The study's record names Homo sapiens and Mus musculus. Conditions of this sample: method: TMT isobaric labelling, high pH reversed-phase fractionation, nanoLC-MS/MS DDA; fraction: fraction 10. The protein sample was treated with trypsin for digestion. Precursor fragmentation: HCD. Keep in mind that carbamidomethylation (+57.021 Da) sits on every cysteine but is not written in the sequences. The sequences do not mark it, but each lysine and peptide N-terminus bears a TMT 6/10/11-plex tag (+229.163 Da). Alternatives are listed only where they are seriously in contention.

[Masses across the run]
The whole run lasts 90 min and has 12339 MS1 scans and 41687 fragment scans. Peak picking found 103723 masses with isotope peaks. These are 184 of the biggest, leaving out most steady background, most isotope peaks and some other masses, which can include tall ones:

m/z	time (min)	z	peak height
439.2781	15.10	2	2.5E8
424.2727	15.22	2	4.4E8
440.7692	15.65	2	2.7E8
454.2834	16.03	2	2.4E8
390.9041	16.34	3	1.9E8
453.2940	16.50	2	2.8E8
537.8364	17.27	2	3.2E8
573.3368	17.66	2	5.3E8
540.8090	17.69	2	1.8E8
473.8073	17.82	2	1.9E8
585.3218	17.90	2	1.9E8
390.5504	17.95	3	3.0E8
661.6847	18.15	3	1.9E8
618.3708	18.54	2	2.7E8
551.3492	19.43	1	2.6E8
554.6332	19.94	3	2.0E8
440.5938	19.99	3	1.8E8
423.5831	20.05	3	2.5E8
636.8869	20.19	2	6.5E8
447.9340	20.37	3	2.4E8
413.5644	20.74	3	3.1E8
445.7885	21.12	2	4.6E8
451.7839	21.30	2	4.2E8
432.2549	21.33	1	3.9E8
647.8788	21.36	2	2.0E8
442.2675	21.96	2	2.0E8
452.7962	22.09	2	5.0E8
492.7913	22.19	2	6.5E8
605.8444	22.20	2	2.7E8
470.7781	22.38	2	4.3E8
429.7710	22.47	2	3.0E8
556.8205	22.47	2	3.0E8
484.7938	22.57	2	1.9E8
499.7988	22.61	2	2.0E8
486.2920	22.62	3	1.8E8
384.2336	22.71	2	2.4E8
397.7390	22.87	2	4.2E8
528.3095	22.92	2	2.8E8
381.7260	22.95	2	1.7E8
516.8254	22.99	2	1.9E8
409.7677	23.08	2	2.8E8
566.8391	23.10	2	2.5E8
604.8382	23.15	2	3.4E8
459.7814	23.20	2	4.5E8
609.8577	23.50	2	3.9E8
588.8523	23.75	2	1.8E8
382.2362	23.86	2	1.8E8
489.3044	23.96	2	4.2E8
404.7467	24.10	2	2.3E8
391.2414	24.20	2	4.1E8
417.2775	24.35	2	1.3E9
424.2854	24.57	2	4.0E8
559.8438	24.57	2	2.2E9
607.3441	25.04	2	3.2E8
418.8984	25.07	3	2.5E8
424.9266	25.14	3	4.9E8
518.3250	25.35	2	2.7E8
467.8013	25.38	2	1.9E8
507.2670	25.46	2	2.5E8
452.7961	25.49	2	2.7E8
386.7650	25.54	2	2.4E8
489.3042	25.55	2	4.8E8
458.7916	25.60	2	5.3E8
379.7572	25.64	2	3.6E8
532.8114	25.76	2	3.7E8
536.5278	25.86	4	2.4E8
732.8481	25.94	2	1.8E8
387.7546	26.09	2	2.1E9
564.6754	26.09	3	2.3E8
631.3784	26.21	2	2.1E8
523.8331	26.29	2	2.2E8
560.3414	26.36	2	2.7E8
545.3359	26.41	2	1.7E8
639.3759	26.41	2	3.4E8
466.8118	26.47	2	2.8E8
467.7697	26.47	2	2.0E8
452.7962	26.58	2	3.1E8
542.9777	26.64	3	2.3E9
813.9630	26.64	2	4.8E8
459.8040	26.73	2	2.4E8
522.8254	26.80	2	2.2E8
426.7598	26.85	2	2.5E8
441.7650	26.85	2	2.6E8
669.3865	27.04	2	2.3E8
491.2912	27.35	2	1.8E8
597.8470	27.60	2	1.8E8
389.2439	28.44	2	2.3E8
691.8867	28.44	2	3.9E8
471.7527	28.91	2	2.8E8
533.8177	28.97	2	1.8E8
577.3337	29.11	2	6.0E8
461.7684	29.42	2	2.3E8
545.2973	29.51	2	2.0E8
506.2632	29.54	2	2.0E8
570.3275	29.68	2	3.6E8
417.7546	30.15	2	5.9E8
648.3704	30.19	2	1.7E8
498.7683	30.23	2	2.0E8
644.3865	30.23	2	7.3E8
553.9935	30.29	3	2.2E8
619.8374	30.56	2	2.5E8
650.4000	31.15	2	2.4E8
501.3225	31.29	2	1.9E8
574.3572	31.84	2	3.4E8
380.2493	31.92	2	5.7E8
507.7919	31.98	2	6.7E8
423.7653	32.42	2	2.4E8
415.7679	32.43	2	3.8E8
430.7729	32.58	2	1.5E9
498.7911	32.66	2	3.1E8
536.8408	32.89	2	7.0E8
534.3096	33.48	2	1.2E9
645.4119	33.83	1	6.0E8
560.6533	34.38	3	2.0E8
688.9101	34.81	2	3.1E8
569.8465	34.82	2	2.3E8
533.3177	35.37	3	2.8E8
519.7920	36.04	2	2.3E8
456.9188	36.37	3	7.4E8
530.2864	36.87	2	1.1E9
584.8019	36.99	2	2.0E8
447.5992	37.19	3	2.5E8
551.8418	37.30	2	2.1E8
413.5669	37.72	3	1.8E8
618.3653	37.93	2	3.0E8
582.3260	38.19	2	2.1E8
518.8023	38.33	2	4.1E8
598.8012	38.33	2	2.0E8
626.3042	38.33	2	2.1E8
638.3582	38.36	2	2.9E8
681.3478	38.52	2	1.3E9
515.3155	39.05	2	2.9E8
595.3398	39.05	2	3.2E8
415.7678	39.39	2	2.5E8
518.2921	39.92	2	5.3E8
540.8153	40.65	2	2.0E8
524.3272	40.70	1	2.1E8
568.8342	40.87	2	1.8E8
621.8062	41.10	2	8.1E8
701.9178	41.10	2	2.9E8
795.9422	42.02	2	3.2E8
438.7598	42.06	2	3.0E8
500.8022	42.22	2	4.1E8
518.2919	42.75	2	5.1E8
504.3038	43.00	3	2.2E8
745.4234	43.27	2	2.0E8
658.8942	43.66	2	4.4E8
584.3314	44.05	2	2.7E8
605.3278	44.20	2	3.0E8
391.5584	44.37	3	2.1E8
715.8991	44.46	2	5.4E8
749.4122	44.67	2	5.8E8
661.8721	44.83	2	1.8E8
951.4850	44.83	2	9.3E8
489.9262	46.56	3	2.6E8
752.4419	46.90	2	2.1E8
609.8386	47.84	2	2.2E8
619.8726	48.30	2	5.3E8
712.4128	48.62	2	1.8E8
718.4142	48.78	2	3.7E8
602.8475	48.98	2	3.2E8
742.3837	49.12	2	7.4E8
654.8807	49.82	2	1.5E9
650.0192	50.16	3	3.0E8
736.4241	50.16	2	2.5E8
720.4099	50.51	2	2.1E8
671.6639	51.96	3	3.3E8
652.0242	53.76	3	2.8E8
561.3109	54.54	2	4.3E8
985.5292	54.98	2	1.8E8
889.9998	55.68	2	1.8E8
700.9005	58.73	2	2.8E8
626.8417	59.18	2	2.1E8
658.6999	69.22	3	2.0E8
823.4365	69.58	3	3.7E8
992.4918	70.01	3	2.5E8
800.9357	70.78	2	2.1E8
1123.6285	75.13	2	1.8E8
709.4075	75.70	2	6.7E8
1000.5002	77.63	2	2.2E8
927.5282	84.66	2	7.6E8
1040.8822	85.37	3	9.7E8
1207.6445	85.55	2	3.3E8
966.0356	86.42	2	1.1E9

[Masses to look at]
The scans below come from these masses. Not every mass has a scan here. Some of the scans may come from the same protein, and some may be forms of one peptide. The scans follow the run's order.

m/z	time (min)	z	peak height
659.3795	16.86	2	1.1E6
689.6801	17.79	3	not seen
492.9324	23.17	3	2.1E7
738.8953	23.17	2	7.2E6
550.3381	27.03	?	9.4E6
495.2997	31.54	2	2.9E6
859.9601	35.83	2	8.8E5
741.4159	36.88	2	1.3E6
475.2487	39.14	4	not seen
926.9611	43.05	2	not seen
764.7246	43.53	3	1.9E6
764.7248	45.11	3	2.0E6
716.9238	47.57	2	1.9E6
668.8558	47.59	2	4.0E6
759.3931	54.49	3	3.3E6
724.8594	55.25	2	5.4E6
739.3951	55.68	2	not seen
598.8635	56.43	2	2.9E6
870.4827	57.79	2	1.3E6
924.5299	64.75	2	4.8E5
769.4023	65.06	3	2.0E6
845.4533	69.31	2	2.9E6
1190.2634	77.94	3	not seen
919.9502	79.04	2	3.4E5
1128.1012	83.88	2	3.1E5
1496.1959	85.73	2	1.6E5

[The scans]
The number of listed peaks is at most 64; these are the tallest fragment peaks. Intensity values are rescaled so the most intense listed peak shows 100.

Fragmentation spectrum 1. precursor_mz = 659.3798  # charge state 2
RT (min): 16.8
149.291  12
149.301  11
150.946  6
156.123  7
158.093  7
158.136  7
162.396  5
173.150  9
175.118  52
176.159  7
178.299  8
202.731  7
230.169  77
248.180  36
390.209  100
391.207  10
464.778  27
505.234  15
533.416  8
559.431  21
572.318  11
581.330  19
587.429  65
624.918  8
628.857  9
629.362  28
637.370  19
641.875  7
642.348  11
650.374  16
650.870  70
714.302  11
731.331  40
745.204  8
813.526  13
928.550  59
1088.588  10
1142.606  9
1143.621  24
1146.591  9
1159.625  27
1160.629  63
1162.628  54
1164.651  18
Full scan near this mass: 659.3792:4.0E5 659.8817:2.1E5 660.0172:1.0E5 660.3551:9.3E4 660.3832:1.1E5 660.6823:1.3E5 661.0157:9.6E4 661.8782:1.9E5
Best match: KPEDTNR
Confidence: likely, 75%
Source protein: Scaffold protein ILK (Ilk, O55222), if the peptide is right
Peak assignments: 175.118: y1; 390.209: y3; 505.234: y4; 731.331: y6; 587.429: b1; 813.526: b3; 928.550: b4; 464.778: b4²⁺; 572.318: b6²⁺; 158.093: y1-NH3; 714.302: y6-NH3; 559.431: a1; 650.374: p-H2O²⁺; 650.870: p-NH3²⁺; 230.169: cleaved tag

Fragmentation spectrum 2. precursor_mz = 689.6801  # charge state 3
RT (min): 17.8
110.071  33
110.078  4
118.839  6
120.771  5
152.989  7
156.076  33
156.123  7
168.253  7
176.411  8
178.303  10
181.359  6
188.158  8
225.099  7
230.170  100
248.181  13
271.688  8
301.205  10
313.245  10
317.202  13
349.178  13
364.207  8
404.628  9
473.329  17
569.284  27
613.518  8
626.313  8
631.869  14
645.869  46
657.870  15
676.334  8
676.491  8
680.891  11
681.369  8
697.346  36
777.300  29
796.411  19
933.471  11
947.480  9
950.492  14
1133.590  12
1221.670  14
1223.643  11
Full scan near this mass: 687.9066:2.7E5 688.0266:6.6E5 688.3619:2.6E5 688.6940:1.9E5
Best match: SHDGAVHKPYNCSH
Confidence: confident, 99%
Source protein: Myc-associated zinc finger protein (Maz, P56671)
Peak assignments: 156.076: y1; 777.300: y6; 317.202: b1; 569.284: b3; 626.313: b4; 697.346: b5; 349.178: b5²⁺; 796.411: b6; 933.471: b7; 645.869: b8²⁺; 225.099: y2-H2O; 947.480: b13-H2O²⁺; 110.071: immonium H; 230.170: cleaved tag

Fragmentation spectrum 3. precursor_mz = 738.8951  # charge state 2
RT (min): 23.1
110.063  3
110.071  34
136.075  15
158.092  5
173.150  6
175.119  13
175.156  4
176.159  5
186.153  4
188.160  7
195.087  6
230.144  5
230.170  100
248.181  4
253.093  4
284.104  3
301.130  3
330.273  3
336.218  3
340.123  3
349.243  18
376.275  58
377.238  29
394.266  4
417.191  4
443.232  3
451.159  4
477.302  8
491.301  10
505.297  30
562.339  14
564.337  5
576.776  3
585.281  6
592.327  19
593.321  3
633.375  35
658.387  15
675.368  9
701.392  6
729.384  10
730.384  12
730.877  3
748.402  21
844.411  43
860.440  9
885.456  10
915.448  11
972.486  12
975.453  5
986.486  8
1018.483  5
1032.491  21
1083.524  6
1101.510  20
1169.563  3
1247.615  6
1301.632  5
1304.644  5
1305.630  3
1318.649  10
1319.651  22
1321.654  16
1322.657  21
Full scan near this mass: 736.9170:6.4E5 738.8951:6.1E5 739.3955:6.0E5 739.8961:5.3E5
Best match: FQSHDAADK
Confidence: confident, 99%
Source protein: Heterogeneous nuclear ribonucleoprotein A0 (Hnrnpa0, Q9CX86)
Peak assignments: 376.275: y1; 491.301: y2; 562.339: y3; 633.375: y4; 748.402: y5; 885.456: y6; 443.232: y6²⁺; 972.486: y7; 377.238: b1; 505.297: b2; 592.327: b3; 729.384: b4; 844.411: b5; 915.448: b6; 986.486: b7; 1101.510: b8; 349.243: a1; 477.302: a2; 564.337: a3; 701.392: a4; 730.384: p-NH3²⁺; 253.093: HD internal; 340.123: SHD internal; 110.071: immonium H; 230.170: cleaved tag

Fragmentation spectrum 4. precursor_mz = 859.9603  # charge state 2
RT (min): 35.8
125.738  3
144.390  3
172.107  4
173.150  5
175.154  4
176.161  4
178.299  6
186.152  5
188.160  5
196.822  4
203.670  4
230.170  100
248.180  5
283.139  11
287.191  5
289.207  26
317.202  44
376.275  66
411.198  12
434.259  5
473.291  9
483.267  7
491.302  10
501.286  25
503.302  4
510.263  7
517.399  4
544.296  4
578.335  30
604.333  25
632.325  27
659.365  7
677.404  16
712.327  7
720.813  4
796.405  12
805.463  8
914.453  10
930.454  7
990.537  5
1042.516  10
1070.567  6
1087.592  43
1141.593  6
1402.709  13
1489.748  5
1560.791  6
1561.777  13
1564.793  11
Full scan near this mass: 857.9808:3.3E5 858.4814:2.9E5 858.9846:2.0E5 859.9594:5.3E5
Best match: SPSMPGQQVSDK
Confidence: confident, 99%
Source protein: Synaptotagmin-5 (Syt5, Q9R0N5)
Peak assignments: 376.275: y1; 491.302: y2; 578.335: y3; 677.404: y4; 805.463: y5; 990.537: y7; 1087.592: y8; 544.296: y8²⁺; 1402.709: y11; 317.202: b1; 501.286: b3; 632.325: b4; 914.453: b7; 1042.516: b8; 1141.593: b9; 1070.567: y8-NH3; 289.207: a1; 473.291: a3; 604.333: a4; 283.139: PGQ internal; 411.198: PGQQ internal; 510.263: PGQQV internal; 230.170: cleaved tag

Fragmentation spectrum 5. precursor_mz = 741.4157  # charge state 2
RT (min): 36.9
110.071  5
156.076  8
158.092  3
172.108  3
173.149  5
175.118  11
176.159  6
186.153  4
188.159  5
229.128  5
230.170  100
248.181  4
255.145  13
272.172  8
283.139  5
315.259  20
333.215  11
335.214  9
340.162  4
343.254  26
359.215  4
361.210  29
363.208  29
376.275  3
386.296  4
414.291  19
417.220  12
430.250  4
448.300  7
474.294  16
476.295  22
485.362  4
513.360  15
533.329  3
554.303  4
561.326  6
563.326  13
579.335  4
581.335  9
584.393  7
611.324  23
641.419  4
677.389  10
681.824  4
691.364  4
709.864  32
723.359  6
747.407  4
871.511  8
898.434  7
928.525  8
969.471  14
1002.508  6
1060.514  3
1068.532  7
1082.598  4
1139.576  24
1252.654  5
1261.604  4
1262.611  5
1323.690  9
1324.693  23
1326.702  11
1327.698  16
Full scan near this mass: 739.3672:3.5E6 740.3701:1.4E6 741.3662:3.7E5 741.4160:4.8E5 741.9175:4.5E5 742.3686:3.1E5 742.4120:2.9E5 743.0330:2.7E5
Best match: IAVAGTEGPGQPR
Confidence: confident, 99%
Source protein: Protein bassoon (Bsn, O88737)
Peak assignments: 175.118: y1; 272.172: y2; 554.303: y5; 611.324: y6; 898.434: y9; 969.471: y10; 1068.532: y11; 1139.576: y12; 343.254: b1; 414.291: b2; 513.360: b3; 584.393: b4; 641.419: b5; 871.511: b7; 928.525: b8; 1082.598: b10; 158.092: y1-NH3; 255.145: y2-NH3; 315.259: a1; 386.296: a2; 485.362: a3; 283.139: PGQ internal; 340.162: GPGQ internal; 230.170: cleaved tag

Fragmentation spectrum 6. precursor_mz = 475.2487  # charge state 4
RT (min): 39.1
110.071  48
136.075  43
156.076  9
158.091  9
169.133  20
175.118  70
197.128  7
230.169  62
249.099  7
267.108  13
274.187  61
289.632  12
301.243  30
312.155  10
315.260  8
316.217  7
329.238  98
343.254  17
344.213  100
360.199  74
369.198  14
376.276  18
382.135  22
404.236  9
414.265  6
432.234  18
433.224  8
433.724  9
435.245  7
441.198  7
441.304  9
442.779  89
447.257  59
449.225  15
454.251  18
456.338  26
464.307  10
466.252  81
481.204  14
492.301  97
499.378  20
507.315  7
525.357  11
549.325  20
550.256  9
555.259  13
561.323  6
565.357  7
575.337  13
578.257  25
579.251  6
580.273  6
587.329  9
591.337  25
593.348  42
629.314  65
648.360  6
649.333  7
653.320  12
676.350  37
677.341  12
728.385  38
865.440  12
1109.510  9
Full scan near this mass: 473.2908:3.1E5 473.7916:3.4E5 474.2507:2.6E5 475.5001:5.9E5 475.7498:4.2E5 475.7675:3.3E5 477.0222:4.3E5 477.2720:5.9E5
Best match: VYTPVDEHVYPGHR
Confidence: confident, 99%
Source protein: Retrotransposon-derived protein PEG10 (Peg10, Q7TN75)
Peak assignments: 175.118: y1; 369.198: y3; 466.252: y4; 629.314: y5; 728.385: y6; 865.440: y7; 433.224: y7²⁺; 1109.510: y9; 555.259: y9²⁺; 653.320: y11²⁺; 329.238: b1; 492.301: b2; 593.348: b3; 158.091: y1-NH3; 449.225: y4-NH3; 575.337: b3-H2O; 301.243: a1; 464.307: a2; 565.357: a3; 169.133: PV-CO internal; 197.128: PV internal; 249.099: EH-H2O internal; 267.108: EH internal; 312.155: PVD internal; 382.135: DEH internal; 441.198: PVDE internal; 481.204: VDEH internal; 578.257: PVDEH internal; 110.071: immonium H; 136.075: immonium Y; 230.169: cleaved tag; 433.724: y7²⁺ 13C

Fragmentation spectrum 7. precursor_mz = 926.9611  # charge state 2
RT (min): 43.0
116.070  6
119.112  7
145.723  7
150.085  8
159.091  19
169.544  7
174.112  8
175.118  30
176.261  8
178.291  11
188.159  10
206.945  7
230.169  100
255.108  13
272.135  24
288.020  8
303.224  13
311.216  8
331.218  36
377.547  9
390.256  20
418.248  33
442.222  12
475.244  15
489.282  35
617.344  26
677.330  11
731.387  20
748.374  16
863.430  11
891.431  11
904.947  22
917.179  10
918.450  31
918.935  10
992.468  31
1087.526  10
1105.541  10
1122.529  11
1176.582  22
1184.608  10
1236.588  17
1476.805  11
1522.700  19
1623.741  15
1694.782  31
Best match: TSAQNCTLATTWNR
Confidence: confident, 99%
Source protein: Large ribosomal subunit protein mL37 (Mrpl37, Q921S7)
Peak assignments: 175.118: y1; 475.244: y3; 677.330: y5; 748.374: y6; 1122.529: y9; 1236.588: y10; 1522.700: y13; 331.218: b1; 418.248: b2; 489.282: b3; 617.344: b4; 731.387: b5; 891.431: b6; 992.468: b7; 1105.541: b8; 1176.582: b9; 272.135: y2-NH3; 1087.526: b8-H2O; 303.224: a1; 390.256: a2; 918.450: p-NH3²⁺; 159.091: immonium W; 230.169: cleaved tag

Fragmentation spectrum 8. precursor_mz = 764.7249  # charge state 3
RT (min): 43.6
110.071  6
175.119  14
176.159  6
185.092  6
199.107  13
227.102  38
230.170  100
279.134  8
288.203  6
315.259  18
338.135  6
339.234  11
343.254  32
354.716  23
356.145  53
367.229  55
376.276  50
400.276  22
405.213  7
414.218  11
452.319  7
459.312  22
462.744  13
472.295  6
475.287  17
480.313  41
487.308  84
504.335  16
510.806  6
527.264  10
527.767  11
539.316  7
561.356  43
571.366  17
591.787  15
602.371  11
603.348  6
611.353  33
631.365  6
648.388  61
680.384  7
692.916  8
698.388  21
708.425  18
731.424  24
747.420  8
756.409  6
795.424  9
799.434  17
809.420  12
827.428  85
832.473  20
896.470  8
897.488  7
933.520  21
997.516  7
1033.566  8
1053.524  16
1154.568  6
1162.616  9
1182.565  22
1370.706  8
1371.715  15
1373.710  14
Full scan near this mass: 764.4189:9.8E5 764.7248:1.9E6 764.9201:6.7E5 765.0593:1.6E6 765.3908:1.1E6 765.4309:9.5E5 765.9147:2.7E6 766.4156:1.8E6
Best match: HIMSEPEEITTM(ox)SGQK
Confidence: confident, 99%
Source protein: Cleavage and polyadenylation specificity factor subunit 3 (Cpsf3, Q9QXK7)
Peak assignments: 376.276: y1; 504.335: y2; 561.356: y3; 648.388: y4; 795.424: y5; 896.470: y6; 997.516: y7; 367.229: b1; 480.313: b2; 611.353: b3; 698.388: b4; 827.428: b5; 414.218: b5²⁺; 462.744: b6²⁺; 1053.524: b7; 527.264: b7²⁺; 1182.565: b8; 591.787: b8²⁺; 487.308: y2-NH3; 631.365: y4-NH3; 731.424: y5-CH4SO; 832.473: y6-CH4SO; 933.520: y7-CH4SO; 809.420: b5-H2O; 405.213: b5-H2O²⁺; 339.234: a1; 452.319: a2; 799.434: a5; 1154.568: a8; 199.107: EP-CO internal; 227.102: EP internal; 338.135: EPE-H2O internal; 356.145: EPE internal; 110.071: immonium H; 230.170: cleaved tag; 527.767: b7²⁺ 13C

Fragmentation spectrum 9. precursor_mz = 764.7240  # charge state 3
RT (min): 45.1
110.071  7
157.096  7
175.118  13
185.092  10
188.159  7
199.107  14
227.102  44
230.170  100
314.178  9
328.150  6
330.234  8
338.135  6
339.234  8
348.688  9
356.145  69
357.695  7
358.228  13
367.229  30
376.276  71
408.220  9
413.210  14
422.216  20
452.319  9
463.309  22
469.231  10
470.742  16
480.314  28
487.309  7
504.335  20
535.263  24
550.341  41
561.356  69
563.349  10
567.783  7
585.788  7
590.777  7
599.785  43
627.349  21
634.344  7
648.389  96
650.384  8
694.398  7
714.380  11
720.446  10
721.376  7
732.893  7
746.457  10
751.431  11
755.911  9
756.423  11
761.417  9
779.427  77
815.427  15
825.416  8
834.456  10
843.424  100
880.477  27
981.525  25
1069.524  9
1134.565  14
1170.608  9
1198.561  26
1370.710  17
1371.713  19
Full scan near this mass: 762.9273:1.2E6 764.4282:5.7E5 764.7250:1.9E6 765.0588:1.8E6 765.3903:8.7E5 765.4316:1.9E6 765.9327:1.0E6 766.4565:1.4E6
Same precursor as scan 8, but 2 min later. A modification may sit on another residue here, which would move the fragments between the two sites. Recurring here: scan 8's b1, b2, y1, y2, y3 and y4.
Best match: HIM(ox)SEPEEITTMSGQK
Confidence: confident, 99%
Source protein: Cleavage and polyadenylation specificity factor subunit 3 (Cpsf3, Q9QXK7)
Peak assignments: 376.276: y1; 504.335: y2; 561.356: y3; 648.389: y4; 779.427: y5; 880.477: y6; 981.525: y7; 367.229: b1; 480.314: b2; 627.349: b3; 314.178: b3²⁺; 714.380: b4; 357.695: b4²⁺; 843.424: b5; 422.216: b5²⁺; 470.742: b6²⁺; 1069.524: b7; 535.263: b7²⁺; 1198.561: b8; 599.785: b8²⁺; 487.309: y2-NH3; 761.417: y5-H2O; 563.349: b3-CH4SO; 650.384: b4-CH4SO; 348.688: b4-H2O²⁺; 825.416: b5-H2O; 413.210: b5-H2O²⁺; 1134.565: b8-CH4SO; 590.777: b8-H2O²⁺; 339.234: a1; 452.319: a2; 815.427: a5; 199.107: EP-CO internal; 227.102: EP internal; 338.135: EPE-H2O internal; 356.145: EPE internal; 469.231: PEEI internal; 110.071: immonium H; 230.170: cleaved tag

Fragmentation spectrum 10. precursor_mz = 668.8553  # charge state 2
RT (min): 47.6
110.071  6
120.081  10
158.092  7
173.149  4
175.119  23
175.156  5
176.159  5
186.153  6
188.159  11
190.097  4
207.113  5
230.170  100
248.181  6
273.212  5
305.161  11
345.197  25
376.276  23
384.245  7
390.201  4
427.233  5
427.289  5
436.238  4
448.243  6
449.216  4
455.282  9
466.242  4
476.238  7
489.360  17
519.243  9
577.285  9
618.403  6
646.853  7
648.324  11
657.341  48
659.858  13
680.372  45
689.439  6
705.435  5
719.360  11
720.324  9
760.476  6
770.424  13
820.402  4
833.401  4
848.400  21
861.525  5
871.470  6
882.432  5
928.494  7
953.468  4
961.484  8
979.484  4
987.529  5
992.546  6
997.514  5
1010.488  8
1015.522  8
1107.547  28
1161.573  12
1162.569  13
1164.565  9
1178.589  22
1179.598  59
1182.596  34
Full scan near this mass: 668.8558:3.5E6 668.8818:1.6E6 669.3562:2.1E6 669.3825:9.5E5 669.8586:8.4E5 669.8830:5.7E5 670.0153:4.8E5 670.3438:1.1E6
Best match: PGASDLTGSFR
Confidence: confident, 99%
Source protein: Dolichol-phosphate mannosyltransferase subunit 1 (Dpm1, O70152)
Peak assignments: 175.119: y1; 466.242: y4; 680.372: y6; 882.432: y8; 953.468: y9; 1010.488: y10; 384.245: b2; 455.282: b3; 657.341: b5; 770.424: b6; 871.470: b7; 928.494: b8; 1015.522: b9; 158.092: y1-NH3; 305.161: y2-NH3; 449.216: y4-NH3; 997.514: b9-H2O; 427.289: a3; 987.529: a9; 659.858: p-H2O²⁺; 120.081: immonium F; 230.170: cleaved tag

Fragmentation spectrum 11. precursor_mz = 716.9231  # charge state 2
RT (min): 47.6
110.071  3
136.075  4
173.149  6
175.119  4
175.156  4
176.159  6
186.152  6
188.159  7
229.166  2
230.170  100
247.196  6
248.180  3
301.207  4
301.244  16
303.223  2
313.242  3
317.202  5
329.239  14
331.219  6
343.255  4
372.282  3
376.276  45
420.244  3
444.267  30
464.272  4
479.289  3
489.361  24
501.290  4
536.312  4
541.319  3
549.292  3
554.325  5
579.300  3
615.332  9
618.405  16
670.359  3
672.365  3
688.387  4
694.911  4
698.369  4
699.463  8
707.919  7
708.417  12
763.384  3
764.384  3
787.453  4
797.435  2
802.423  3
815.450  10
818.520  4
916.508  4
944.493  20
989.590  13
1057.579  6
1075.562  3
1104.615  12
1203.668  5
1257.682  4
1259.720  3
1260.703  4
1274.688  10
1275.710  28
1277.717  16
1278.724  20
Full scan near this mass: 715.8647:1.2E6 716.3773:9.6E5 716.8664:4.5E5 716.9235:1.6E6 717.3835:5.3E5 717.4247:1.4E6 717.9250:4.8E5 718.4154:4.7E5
Best match: VDGNTVELK
Confidence: confident, 99%
Source protein: Heterogeneous nuclear ribonucleoprotein A0 (Hnrnpa0, Q9CX86)
Peak assignments: 376.276: y1; 489.361: y2; 618.405: y3; 818.520: y5; 989.590: y7; 1104.615: y8; 329.239: b1; 444.267: b2; 501.290: b3; 615.332: b4; 815.450: b6; 944.493: b7; 1057.579: b8; 699.463: y4-H2O; 698.369: b5-H2O; 797.435: b6-H2O; 301.244: a1; 787.453: a6; 707.919: p-H2O²⁺; 708.417: p-NH3²⁺; 230.170: cleaved tag

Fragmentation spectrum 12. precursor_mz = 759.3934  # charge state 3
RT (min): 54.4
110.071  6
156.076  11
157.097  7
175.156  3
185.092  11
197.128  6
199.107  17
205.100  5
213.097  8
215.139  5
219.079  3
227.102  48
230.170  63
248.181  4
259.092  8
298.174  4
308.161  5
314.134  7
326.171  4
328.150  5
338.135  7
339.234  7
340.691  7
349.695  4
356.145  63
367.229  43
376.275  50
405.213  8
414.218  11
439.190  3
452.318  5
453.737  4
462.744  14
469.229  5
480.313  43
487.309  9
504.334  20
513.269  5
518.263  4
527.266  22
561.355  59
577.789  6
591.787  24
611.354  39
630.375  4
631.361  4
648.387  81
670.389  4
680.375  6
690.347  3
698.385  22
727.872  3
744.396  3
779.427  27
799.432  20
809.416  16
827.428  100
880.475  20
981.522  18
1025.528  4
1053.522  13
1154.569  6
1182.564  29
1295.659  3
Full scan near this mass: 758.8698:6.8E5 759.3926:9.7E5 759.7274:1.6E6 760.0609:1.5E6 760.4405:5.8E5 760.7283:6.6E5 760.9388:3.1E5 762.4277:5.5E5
Relative to scan 9, this peptide measures about 15.99 Da lighter. Recurring here: that scan's b2, y1, y2, y3, y4, y5, y6 and y7. Moved by the same mass, divided by the ion's charge: scan 9's b3 to 611.354, b4 to 698.385, b4²⁺ to 349.695, b5 to 827.428, b5²⁺ to 414.218.
Best match: HIMSEPEEITTMSGQK
Confidence: confident, 99%
Source protein: Cleavage and polyadenylation specificity factor subunit 3 (Cpsf3, Q9QXK7)
Peak assignments: 376.275: y1; 504.334: y2; 561.355: y3; 648.387: y4; 779.427: y5; 880.475: y6; 981.522: y7; 367.229: b1; 480.313: b2; 611.354: b3; 698.385: b4; 349.695: b4²⁺; 827.428: b5; 414.218: b5²⁺; 462.744: b6²⁺; 1053.522: b7; 527.266: b7²⁺; 1182.564: b8; 591.787: b8²⁺; 1295.659: b9; 487.309: y2-NH3; 630.375: y4-H2O; 631.361: y4-NH3; 680.375: b4-H2O; 340.691: b4-H2O²⁺; 809.416: b5-H2O; 405.213: b5-H2O²⁺; 453.737: b6-H2O²⁺; 518.263: b7-H2O²⁺; 339.234: a1; 452.318: a2; 670.389: a4; 799.432: a5; 1025.528: a7; 1154.569: a8; 197.128: IT-H2O internal; 199.107: EP-CO internal; 215.139: IT internal; 219.079: MS internal; 227.102: EP internal; 259.092: EE internal; 314.134: SEP internal; 338.135: EPE-H2O internal; 356.145: EPE internal; 469.229: PEEI internal; 110.071: immonium H; 230.170: cleaved tag

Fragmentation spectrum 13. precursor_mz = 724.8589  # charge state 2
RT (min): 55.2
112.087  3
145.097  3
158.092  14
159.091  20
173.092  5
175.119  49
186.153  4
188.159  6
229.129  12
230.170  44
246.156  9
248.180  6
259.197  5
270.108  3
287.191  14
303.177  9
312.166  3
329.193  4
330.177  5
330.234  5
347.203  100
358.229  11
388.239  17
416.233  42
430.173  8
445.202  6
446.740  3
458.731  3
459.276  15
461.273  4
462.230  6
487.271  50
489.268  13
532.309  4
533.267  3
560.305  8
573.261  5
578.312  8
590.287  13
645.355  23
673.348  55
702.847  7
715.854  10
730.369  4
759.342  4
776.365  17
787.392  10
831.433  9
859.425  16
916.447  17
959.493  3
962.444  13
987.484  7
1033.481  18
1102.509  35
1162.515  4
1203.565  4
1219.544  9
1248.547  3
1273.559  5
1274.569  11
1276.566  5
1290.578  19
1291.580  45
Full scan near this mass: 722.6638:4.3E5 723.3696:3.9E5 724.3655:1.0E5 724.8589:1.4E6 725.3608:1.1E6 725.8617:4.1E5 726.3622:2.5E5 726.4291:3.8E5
Best match: GEAWWGADTAR
Confidence: confident, 99%
Source protein: ADP-ribosylation factor-like protein 10 (Arl10, Q9QXJ4)
Peak assignments: 175.119: y1; 246.156: y2; 347.203: y3; 462.230: y4; 533.267: y5; 590.287: y6; 776.365: y7; 962.444: y8; 1033.481: y9; 1162.515: y10; 287.191: b1; 416.233: b2; 487.271: b3; 673.348: b4; 859.425: b5; 916.447: b6; 987.484: b7; 1102.509: b8; 1203.565: b9; 158.092: y1-NH3; 229.129: y2-NH3; 329.193: y3-H2O; 330.177: y3-NH3; 445.202: y4-NH3; 573.261: y6-NH3; 759.342: y7-NH3; 259.197: a1; 388.239: a2; 459.276: a3; 645.355: a4; 831.433: a5; 959.493: a7; 715.854: p-H2O²⁺; 145.097: TA-CO internal; 173.092: TA internal; 430.173: WGAD internal; 112.087: immonium R-NH3; 159.091: immonium W; 230.170: cleaved tag

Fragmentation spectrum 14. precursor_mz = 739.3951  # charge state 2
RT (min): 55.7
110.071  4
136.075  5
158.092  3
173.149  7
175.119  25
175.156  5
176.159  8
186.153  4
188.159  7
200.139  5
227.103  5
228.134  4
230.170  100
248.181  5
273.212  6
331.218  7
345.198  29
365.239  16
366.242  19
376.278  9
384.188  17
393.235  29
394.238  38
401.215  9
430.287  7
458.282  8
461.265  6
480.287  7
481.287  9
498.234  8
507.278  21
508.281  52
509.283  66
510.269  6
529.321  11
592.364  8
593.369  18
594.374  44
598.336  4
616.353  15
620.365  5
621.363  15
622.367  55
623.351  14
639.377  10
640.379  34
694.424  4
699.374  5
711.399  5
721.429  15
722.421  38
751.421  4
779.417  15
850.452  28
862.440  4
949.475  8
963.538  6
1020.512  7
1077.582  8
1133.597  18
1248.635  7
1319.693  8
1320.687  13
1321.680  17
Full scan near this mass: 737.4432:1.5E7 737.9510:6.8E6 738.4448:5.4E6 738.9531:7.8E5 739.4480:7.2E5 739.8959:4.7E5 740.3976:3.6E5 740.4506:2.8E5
Best match: DLASYAINPER
Confidence: confident, 99%
Source protein: BEN domain-containing protein 3 (Bend3, Q6PAL0)
Peak assignments: 175.119: y1; 401.215: y3; 699.374: y6; 862.440: y7; 949.475: y8; 1020.512: y9; 1133.597: y10; 345.198: b1; 458.282: b2; 529.321: b3; 616.353: b4; 779.417: b5; 850.452: b6; 963.538: b7; 1077.582: b8; 158.092: y1-NH3; 384.188: y3-NH3; 498.234: y4-NH3; 598.336: b4-H2O; 430.287: a2; 751.421: a5; 136.075: immonium Y; 230.170: cleaved tag

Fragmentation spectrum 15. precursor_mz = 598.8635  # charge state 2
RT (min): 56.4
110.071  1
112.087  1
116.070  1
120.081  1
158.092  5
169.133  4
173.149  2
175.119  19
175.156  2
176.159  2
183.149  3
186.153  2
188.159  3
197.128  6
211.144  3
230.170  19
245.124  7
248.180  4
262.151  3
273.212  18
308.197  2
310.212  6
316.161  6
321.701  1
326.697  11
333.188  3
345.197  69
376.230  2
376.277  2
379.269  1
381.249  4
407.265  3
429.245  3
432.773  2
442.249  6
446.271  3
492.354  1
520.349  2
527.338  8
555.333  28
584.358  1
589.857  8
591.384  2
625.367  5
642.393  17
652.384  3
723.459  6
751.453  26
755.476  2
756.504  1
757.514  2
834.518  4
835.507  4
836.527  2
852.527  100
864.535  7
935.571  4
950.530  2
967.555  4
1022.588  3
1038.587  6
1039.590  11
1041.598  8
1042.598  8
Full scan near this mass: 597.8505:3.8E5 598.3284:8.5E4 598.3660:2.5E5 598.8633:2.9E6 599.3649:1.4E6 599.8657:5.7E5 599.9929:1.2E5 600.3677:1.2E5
Best match: DPLPVIASR
Confidence: confident, 99%
Source protein: Large ribosomal subunit protein mL37 (Mrpl37, Q921S7)
Peak assignments: 175.119: y1; 262.151: y2; 333.188: y3; 446.271: y4; 642.393: y6; 321.701: y6²⁺; 755.476: y7; 852.527: y8; 345.197: b1; 442.249: b2; 555.333: b3; 652.384: b4; 751.453: b5; 864.535: b6; 935.571: b7; 158.092: y1-NH3; 245.124: y2-NH3; 316.161: y3-NH3; 429.245: y4-NH3; 625.367: y6-NH3; 834.518: y8-H2O; 835.507: y8-NH3; 527.338: a3; 723.459: a5; 589.857: p-H2O²⁺; 169.133: PV-CO internal; 183.149: PL-CO internal; 197.128: PV internal; 211.144: PL internal; 308.197: PLP internal; 310.212: LPV internal; 381.249: PVIA internal; 407.265: PLPV internal; 520.349: PLPVI internal; 591.384: PLPVIA internal; 112.087: immonium R-NH3; 230.170: cleaved tag

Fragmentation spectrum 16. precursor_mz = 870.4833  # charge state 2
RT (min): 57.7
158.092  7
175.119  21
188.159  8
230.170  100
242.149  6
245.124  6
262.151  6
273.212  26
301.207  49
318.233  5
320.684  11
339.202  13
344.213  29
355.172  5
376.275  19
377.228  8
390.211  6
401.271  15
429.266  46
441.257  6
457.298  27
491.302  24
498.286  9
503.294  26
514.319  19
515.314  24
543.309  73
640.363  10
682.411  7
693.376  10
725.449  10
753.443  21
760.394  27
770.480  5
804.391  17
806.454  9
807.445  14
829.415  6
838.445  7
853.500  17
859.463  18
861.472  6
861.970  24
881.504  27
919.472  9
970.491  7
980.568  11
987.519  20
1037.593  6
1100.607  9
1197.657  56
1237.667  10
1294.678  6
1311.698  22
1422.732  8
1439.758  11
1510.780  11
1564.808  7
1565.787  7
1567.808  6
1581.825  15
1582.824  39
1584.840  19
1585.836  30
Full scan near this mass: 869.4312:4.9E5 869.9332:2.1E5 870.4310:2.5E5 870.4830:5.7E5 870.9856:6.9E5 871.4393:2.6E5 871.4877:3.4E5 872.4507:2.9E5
Best match: AQNPLQVGAELQSR
Confidence: confident, 99%
Source protein: Myc-associated zinc finger protein (Maz, P56671)
Peak assignments: 175.119: y1; 262.151: y2; 390.211: y3; 503.294: y4; 760.394: y7; 859.463: y8; 987.519: y9; 1100.607: y10; 1197.657: y11; 1311.698: y12; 1439.758: y13; 301.207: b1; 429.266: b2; 543.309: b3; 640.363: b4; 753.443: b5; 881.504: b6; 980.568: b7; 1037.593: b8; 1237.667: b10; 158.092: y1-NH3; 245.124: y2-NH3; 970.491: y9-NH3; 1294.678: y12-NH3; 1422.732: y13-NH3; 273.212: a1; 401.271: a2; 515.314: a3; 725.449: a5; 861.472: p-H2O²⁺; 861.970: p-NH3²⁺; 242.149: LQ internal; 339.202: PLQ internal; 230.170: cleaved tag

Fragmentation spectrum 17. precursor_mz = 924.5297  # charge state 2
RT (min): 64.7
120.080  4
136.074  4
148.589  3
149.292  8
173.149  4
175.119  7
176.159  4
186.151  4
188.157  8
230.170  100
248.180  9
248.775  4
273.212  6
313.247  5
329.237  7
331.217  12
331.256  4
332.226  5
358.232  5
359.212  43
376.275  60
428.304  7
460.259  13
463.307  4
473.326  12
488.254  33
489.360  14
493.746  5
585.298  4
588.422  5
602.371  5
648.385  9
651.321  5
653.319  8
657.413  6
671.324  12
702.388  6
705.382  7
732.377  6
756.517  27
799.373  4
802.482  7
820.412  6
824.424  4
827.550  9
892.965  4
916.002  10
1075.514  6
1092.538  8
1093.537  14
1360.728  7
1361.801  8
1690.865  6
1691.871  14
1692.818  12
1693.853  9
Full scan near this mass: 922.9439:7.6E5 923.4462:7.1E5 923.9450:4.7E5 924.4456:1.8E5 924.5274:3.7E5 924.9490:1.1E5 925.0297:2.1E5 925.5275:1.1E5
Best match: EEPFSTTAPAVIK
Confidence: confident, 99%
Source protein: Protein bassoon (Bsn, O88737)
Peak assignments: 376.275: y1; 489.360: y2; 588.422: y3; 756.517: y5; 827.550: y6; 359.212: b1; 488.254: b2; 585.298: b3; 732.377: b4; 1092.538: b8; 331.217: a1; 460.259: a2; 916.002: p-NH3²⁺; 120.080: immonium F; 230.170: cleaved tag

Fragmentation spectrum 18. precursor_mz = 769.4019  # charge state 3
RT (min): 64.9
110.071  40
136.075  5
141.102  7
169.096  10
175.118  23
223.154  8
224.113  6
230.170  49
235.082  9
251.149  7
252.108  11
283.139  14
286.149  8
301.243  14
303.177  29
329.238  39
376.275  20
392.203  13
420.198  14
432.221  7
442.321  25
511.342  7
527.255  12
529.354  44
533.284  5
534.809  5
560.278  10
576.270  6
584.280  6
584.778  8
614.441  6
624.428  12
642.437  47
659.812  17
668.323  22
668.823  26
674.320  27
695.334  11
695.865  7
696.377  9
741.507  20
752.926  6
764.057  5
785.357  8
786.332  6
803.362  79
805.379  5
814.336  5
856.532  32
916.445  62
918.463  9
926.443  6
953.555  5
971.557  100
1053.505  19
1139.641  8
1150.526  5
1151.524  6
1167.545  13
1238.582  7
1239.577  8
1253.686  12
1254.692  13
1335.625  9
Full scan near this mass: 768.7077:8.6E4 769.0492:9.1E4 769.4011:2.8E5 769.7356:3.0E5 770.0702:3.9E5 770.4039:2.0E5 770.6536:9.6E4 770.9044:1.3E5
Best match: VLSLVDDPANHIENQEQR
Confidence: confident, 99%
Source protein: Large ribosomal subunit protein mL37 (Mrpl37, Q921S7)
Peak assignments: 175.118: y1; 303.177: y2; 432.221: y3; 560.278: y4; 674.320: y5; 803.362: y6; 916.445: y7; 1053.505: y8; 527.255: y8²⁺; 1167.545: y9; 584.280: y9²⁺; 1238.582: y10; 1335.625: y11; 668.323: y11²⁺; 329.238: b1; 442.321: b2; 529.354: b3; 642.437: b4; 741.507: b5; 856.532: b6; 971.557: b7; 1139.641: b9; 1253.686: b10; 286.149: y2-NH3; 785.357: y6-H2O; 786.332: y6-NH3; 1150.526: y9-NH3; 659.812: y11-NH3²⁺; 511.342: b3-H2O; 624.428: b4-H2O; 953.555: b7-H2O; 301.243: a1; 614.441: a4; 141.102: PA-CO internal; 169.096: PA internal; 223.154: HI-CO internal; 224.113: NH-CO internal; 251.149: HI internal; 252.108: NH internal; 283.139: PAN internal; 420.198: PANH internal; 533.284: PANHI internal; 110.071: immonium H; 230.170: cleaved tag; 584.778: y9²⁺ 13C; 668.823: y11²⁺ 13C; 1151.524: y9-NH3 13C; 1239.577: y10 13C; 1254.692: b10 13C

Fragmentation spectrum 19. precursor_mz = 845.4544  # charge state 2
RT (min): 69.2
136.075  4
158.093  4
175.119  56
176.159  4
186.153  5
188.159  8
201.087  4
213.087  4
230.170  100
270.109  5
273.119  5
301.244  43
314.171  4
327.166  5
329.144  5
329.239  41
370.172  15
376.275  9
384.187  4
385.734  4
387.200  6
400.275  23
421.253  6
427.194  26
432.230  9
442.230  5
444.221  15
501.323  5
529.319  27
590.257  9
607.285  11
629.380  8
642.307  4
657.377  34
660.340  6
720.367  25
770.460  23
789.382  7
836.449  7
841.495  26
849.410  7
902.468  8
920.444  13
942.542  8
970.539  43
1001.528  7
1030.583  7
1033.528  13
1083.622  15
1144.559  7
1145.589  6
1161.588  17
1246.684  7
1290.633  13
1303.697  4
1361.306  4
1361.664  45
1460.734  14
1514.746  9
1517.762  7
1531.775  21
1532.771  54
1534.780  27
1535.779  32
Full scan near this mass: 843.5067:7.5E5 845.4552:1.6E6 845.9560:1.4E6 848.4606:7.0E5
Best match: VAEQLAEIYGPDR
Confidence: confident, 99%
Source protein: Dolichol-phosphate mannosyltransferase subunit 1 (Dpm1, O70152)
Peak assignments: 175.119: y1; 387.200: y3; 444.221: y4; 607.285: y5; 720.367: y6; 849.410: y7; 920.444: y8; 1033.528: y9; 1161.588: y10; 1290.633: y11; 1361.664: y12; 329.239: b1; 400.275: b2; 529.319: b3; 657.377: b4; 770.460: b5; 841.495: b6; 970.539: b7; 1083.622: b8; 1246.684: b9; 1303.697: b10; 158.093: y1-NH3; 273.119: y2-NH3; 370.172: y3-NH3; 427.194: y4-NH3; 590.257: y5-NH3; 1144.559: y10-NH3; 301.244: a1; 501.323: a3; 629.380: a4; 942.542: a7; 836.449: p-H2O²⁺; 201.087: AE internal; 213.087: PD internal; 270.109: GPD internal; 314.171: LAE internal; 329.144: AEQ internal; 442.230: AEQL internal; 136.075: immonium Y; 230.170: cleaved tag

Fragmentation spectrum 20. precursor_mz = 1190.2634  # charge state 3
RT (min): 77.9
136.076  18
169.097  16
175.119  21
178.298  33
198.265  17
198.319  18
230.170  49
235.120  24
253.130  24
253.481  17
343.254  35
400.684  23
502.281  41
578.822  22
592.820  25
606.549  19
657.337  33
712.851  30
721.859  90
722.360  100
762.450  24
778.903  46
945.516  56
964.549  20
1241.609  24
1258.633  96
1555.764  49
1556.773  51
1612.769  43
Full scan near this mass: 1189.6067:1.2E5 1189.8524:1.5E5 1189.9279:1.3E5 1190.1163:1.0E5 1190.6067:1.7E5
Best match: LPHNATTGYEELLSEAGPAEPTDSSGALQGGLR via the M+1 peak
Confidence: probable, 90%
Source protein: Protein bassoon (Bsn, O88737)
Peak assignments: 175.119: y1; 945.516: y10; 1258.633: y13; 1612.769: y17; 343.254: b1; 762.450: b5; 964.549: b7; 592.820: b9²⁺; 657.337: b10²⁺; 721.859: b11²⁺; 1555.764: b12; 1241.609: y13-NH3; 502.281: b8-H2O²⁺; 712.851: b11-H2O²⁺; 169.097: PA internal; 235.120: PH internal; 136.076: immonium Y; 230.170: cleaved tag; 722.360: b11²⁺ 13C; 1556.773: b12 13C

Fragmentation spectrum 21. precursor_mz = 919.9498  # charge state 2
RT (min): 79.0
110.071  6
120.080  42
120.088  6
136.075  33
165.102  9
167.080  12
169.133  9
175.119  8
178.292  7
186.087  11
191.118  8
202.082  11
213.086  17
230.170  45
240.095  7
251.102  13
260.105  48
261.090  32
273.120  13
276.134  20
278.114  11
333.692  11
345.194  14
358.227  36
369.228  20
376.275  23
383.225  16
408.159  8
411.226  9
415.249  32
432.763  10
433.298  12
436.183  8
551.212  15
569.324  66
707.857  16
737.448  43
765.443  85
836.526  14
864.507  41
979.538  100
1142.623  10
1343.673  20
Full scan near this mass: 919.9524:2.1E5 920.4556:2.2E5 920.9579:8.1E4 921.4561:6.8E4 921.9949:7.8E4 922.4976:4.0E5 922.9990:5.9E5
Best match: QGPGPVVDYSNAFQM
Confidence: confident, 99%
Source protein: Retrotransposon-derived protein PEG10 (Peg10, Q7TN75)
Peak assignments: 278.114: y2; 358.227: b1; 415.249: b2; 569.324: b4; 765.443: b6; 864.507: b7; 979.538: b8; 1343.673: b11; 260.105: y2-H2O; 261.090: y2-NH3; 408.159: y3-NH3; 737.448: a6; 186.087: NA internal; 202.082: SN internal; 251.102: YS internal; 273.120: SNA internal; 276.134: FQ internal; 436.183: YSNA internal; 120.080: immonium F; 136.075: immonium Y; 230.170: cleaved tag

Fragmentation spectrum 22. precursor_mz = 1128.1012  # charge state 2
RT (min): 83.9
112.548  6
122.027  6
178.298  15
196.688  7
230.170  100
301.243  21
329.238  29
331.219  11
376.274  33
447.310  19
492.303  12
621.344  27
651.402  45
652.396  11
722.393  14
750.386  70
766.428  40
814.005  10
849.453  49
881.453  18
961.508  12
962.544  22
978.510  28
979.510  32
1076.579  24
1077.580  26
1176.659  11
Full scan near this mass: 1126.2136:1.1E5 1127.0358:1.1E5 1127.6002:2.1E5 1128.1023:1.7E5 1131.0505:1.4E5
Best match: unknown

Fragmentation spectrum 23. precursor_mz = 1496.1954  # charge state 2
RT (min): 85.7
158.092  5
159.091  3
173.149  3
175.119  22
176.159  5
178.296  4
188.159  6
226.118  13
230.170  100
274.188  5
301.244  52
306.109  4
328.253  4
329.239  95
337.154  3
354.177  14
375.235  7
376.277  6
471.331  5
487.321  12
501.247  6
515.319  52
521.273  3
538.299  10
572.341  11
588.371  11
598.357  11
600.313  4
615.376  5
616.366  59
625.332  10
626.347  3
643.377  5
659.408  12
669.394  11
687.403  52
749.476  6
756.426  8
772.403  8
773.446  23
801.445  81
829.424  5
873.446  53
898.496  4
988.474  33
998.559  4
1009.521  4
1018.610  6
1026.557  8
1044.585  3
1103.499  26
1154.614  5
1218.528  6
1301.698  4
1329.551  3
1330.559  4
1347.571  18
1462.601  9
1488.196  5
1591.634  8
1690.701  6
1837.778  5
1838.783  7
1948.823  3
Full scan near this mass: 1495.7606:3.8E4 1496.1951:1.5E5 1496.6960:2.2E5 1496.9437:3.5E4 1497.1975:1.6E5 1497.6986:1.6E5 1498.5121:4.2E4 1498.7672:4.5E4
Best match: VWTANPQQFVEDEDDDTFSYTVR
Confidence: confident, 99%
Source protein: Importin-9 (Ipo9, Q91YE6)
Peak assignments: 175.119: y1; 274.188: y2; 375.235: y3; 538.299: y4; 625.332: y5; 772.403: y6; 873.446: y7; 988.474: y8; 1103.499: y9; 1218.528: y10; 1347.571: y11; 1462.601: y12; 1591.634: y13; 1690.701: y14; 1837.778: y15; 329.239: b1; 515.319: b2; 616.366: b3; 687.403: b4; 801.445: b5; 898.496: b6; 1026.557: b7; 1154.614: b8; 158.092: y1-NH3; 521.273: y4-NH3; 1329.551: y11-H2O; 1948.823: y16-NH3; 598.357: b3-H2O; 669.394: b4-H2O; 301.244: a1; 487.321: a2; 588.371: a3; 659.408: a4; 773.446: a5; 998.559: a7; 226.118: PQ internal; 354.177: PQQ internal; 501.247: PQQF internal; 600.313: PQQFV internal; 159.091: immonium W; 230.170: cleaved tag; 1330.559: y11-H2O 13C; 1838.783: y15 13C

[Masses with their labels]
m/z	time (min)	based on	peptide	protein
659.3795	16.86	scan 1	KPEDTNR (uncertain)	Ilk, if the peptide is right
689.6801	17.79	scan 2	SHDGAVHKPYNCSH	Maz
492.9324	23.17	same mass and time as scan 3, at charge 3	FQSHDAADK	Hnrnpa0
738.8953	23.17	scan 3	FQSHDAADK	Hnrnpa0
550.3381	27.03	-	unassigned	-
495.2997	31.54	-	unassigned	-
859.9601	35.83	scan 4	SPSMPGQQVSDK	Syt5
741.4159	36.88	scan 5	IAVAGTEGPGQPR	Bsn
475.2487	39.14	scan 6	VYTPVDEHVYPGHR	Peg10
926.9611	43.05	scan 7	TSAQNCTLATTWNR	Mrpl37
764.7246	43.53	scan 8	HIMSEPEEITTM(ox)SGQK	Cpsf3
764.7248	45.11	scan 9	HIM(ox)SEPEEITTMSGQK	Cpsf3
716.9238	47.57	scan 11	VDGNTVELK	Hnrnpa0
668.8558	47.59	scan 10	PGASDLTGSFR	Dpm1
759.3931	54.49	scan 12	HIMSEPEEITTMSGQK	Cpsf3
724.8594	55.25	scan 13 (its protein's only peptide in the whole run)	GEAWWGADTAR	Arl10 (rests on one peptide)
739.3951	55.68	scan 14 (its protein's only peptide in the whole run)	DLASYAINPER	Bend3 (rests on one peptide)
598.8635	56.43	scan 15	DPLPVIASR	Mrpl37
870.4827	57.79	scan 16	AQNPLQVGAELQSR	Maz
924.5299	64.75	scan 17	EEPFSTTAPAVIK	Bsn
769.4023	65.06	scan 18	VLSLVDDPANHIENQEQR	Mrpl37
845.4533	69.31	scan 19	VAEQLAEIYGPDR	Dpm1
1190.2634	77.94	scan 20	LPHNATTGYEELLSEAGPAEPTDSSGALQGGLR via the M+1 peak	Bsn
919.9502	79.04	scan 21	QGPGPVVDYSNAFQM	Peg10
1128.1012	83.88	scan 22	unassigned	-
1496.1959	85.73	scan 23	VWTANPQQFVEDEDDDTFSYTVR	Ipo9

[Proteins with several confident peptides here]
- Scans 2 and 16: 2 peptides of Myc-associated zinc finger protein (Maz, P56671). These scans cover residues 38-51 and 328-341 of its 477 residues.
- Scans 3 and 11: 2 peptides of Heterogeneous nuclear ribonucleoprotein A0 (Hnrnpa0, Q9CX86). These scans cover residues 72-80 and 146-154 of its 305 residues.
- Scans 5, 17 and 20: 3 peptides of Protein bassoon (Bsn, O88737). These scans cover residues 907-939, 2312-2324 and 2519-2531 of its 3942 residues.
- Scans 6 and 21: 2 peptides of Retrotransposon-derived protein PEG10 (Peg10, Q7TN75). These scans cover residues 231-245 and 760-773 of its 958 residues.
- Scans 7, 15 and 18: 3 peptides of Large ribosomal subunit protein mL37 (Mrpl37, Q921S7). These scans cover residues 136-153, 202-215 and 234-242 of its 423 residues.
- Scans 10 and 19: 2 peptides of Dolichol-phosphate mannosyltransferase subunit 1 (Dpm1, O70152). These scans cover residues 74-86 and 178-188 of its 260 residues.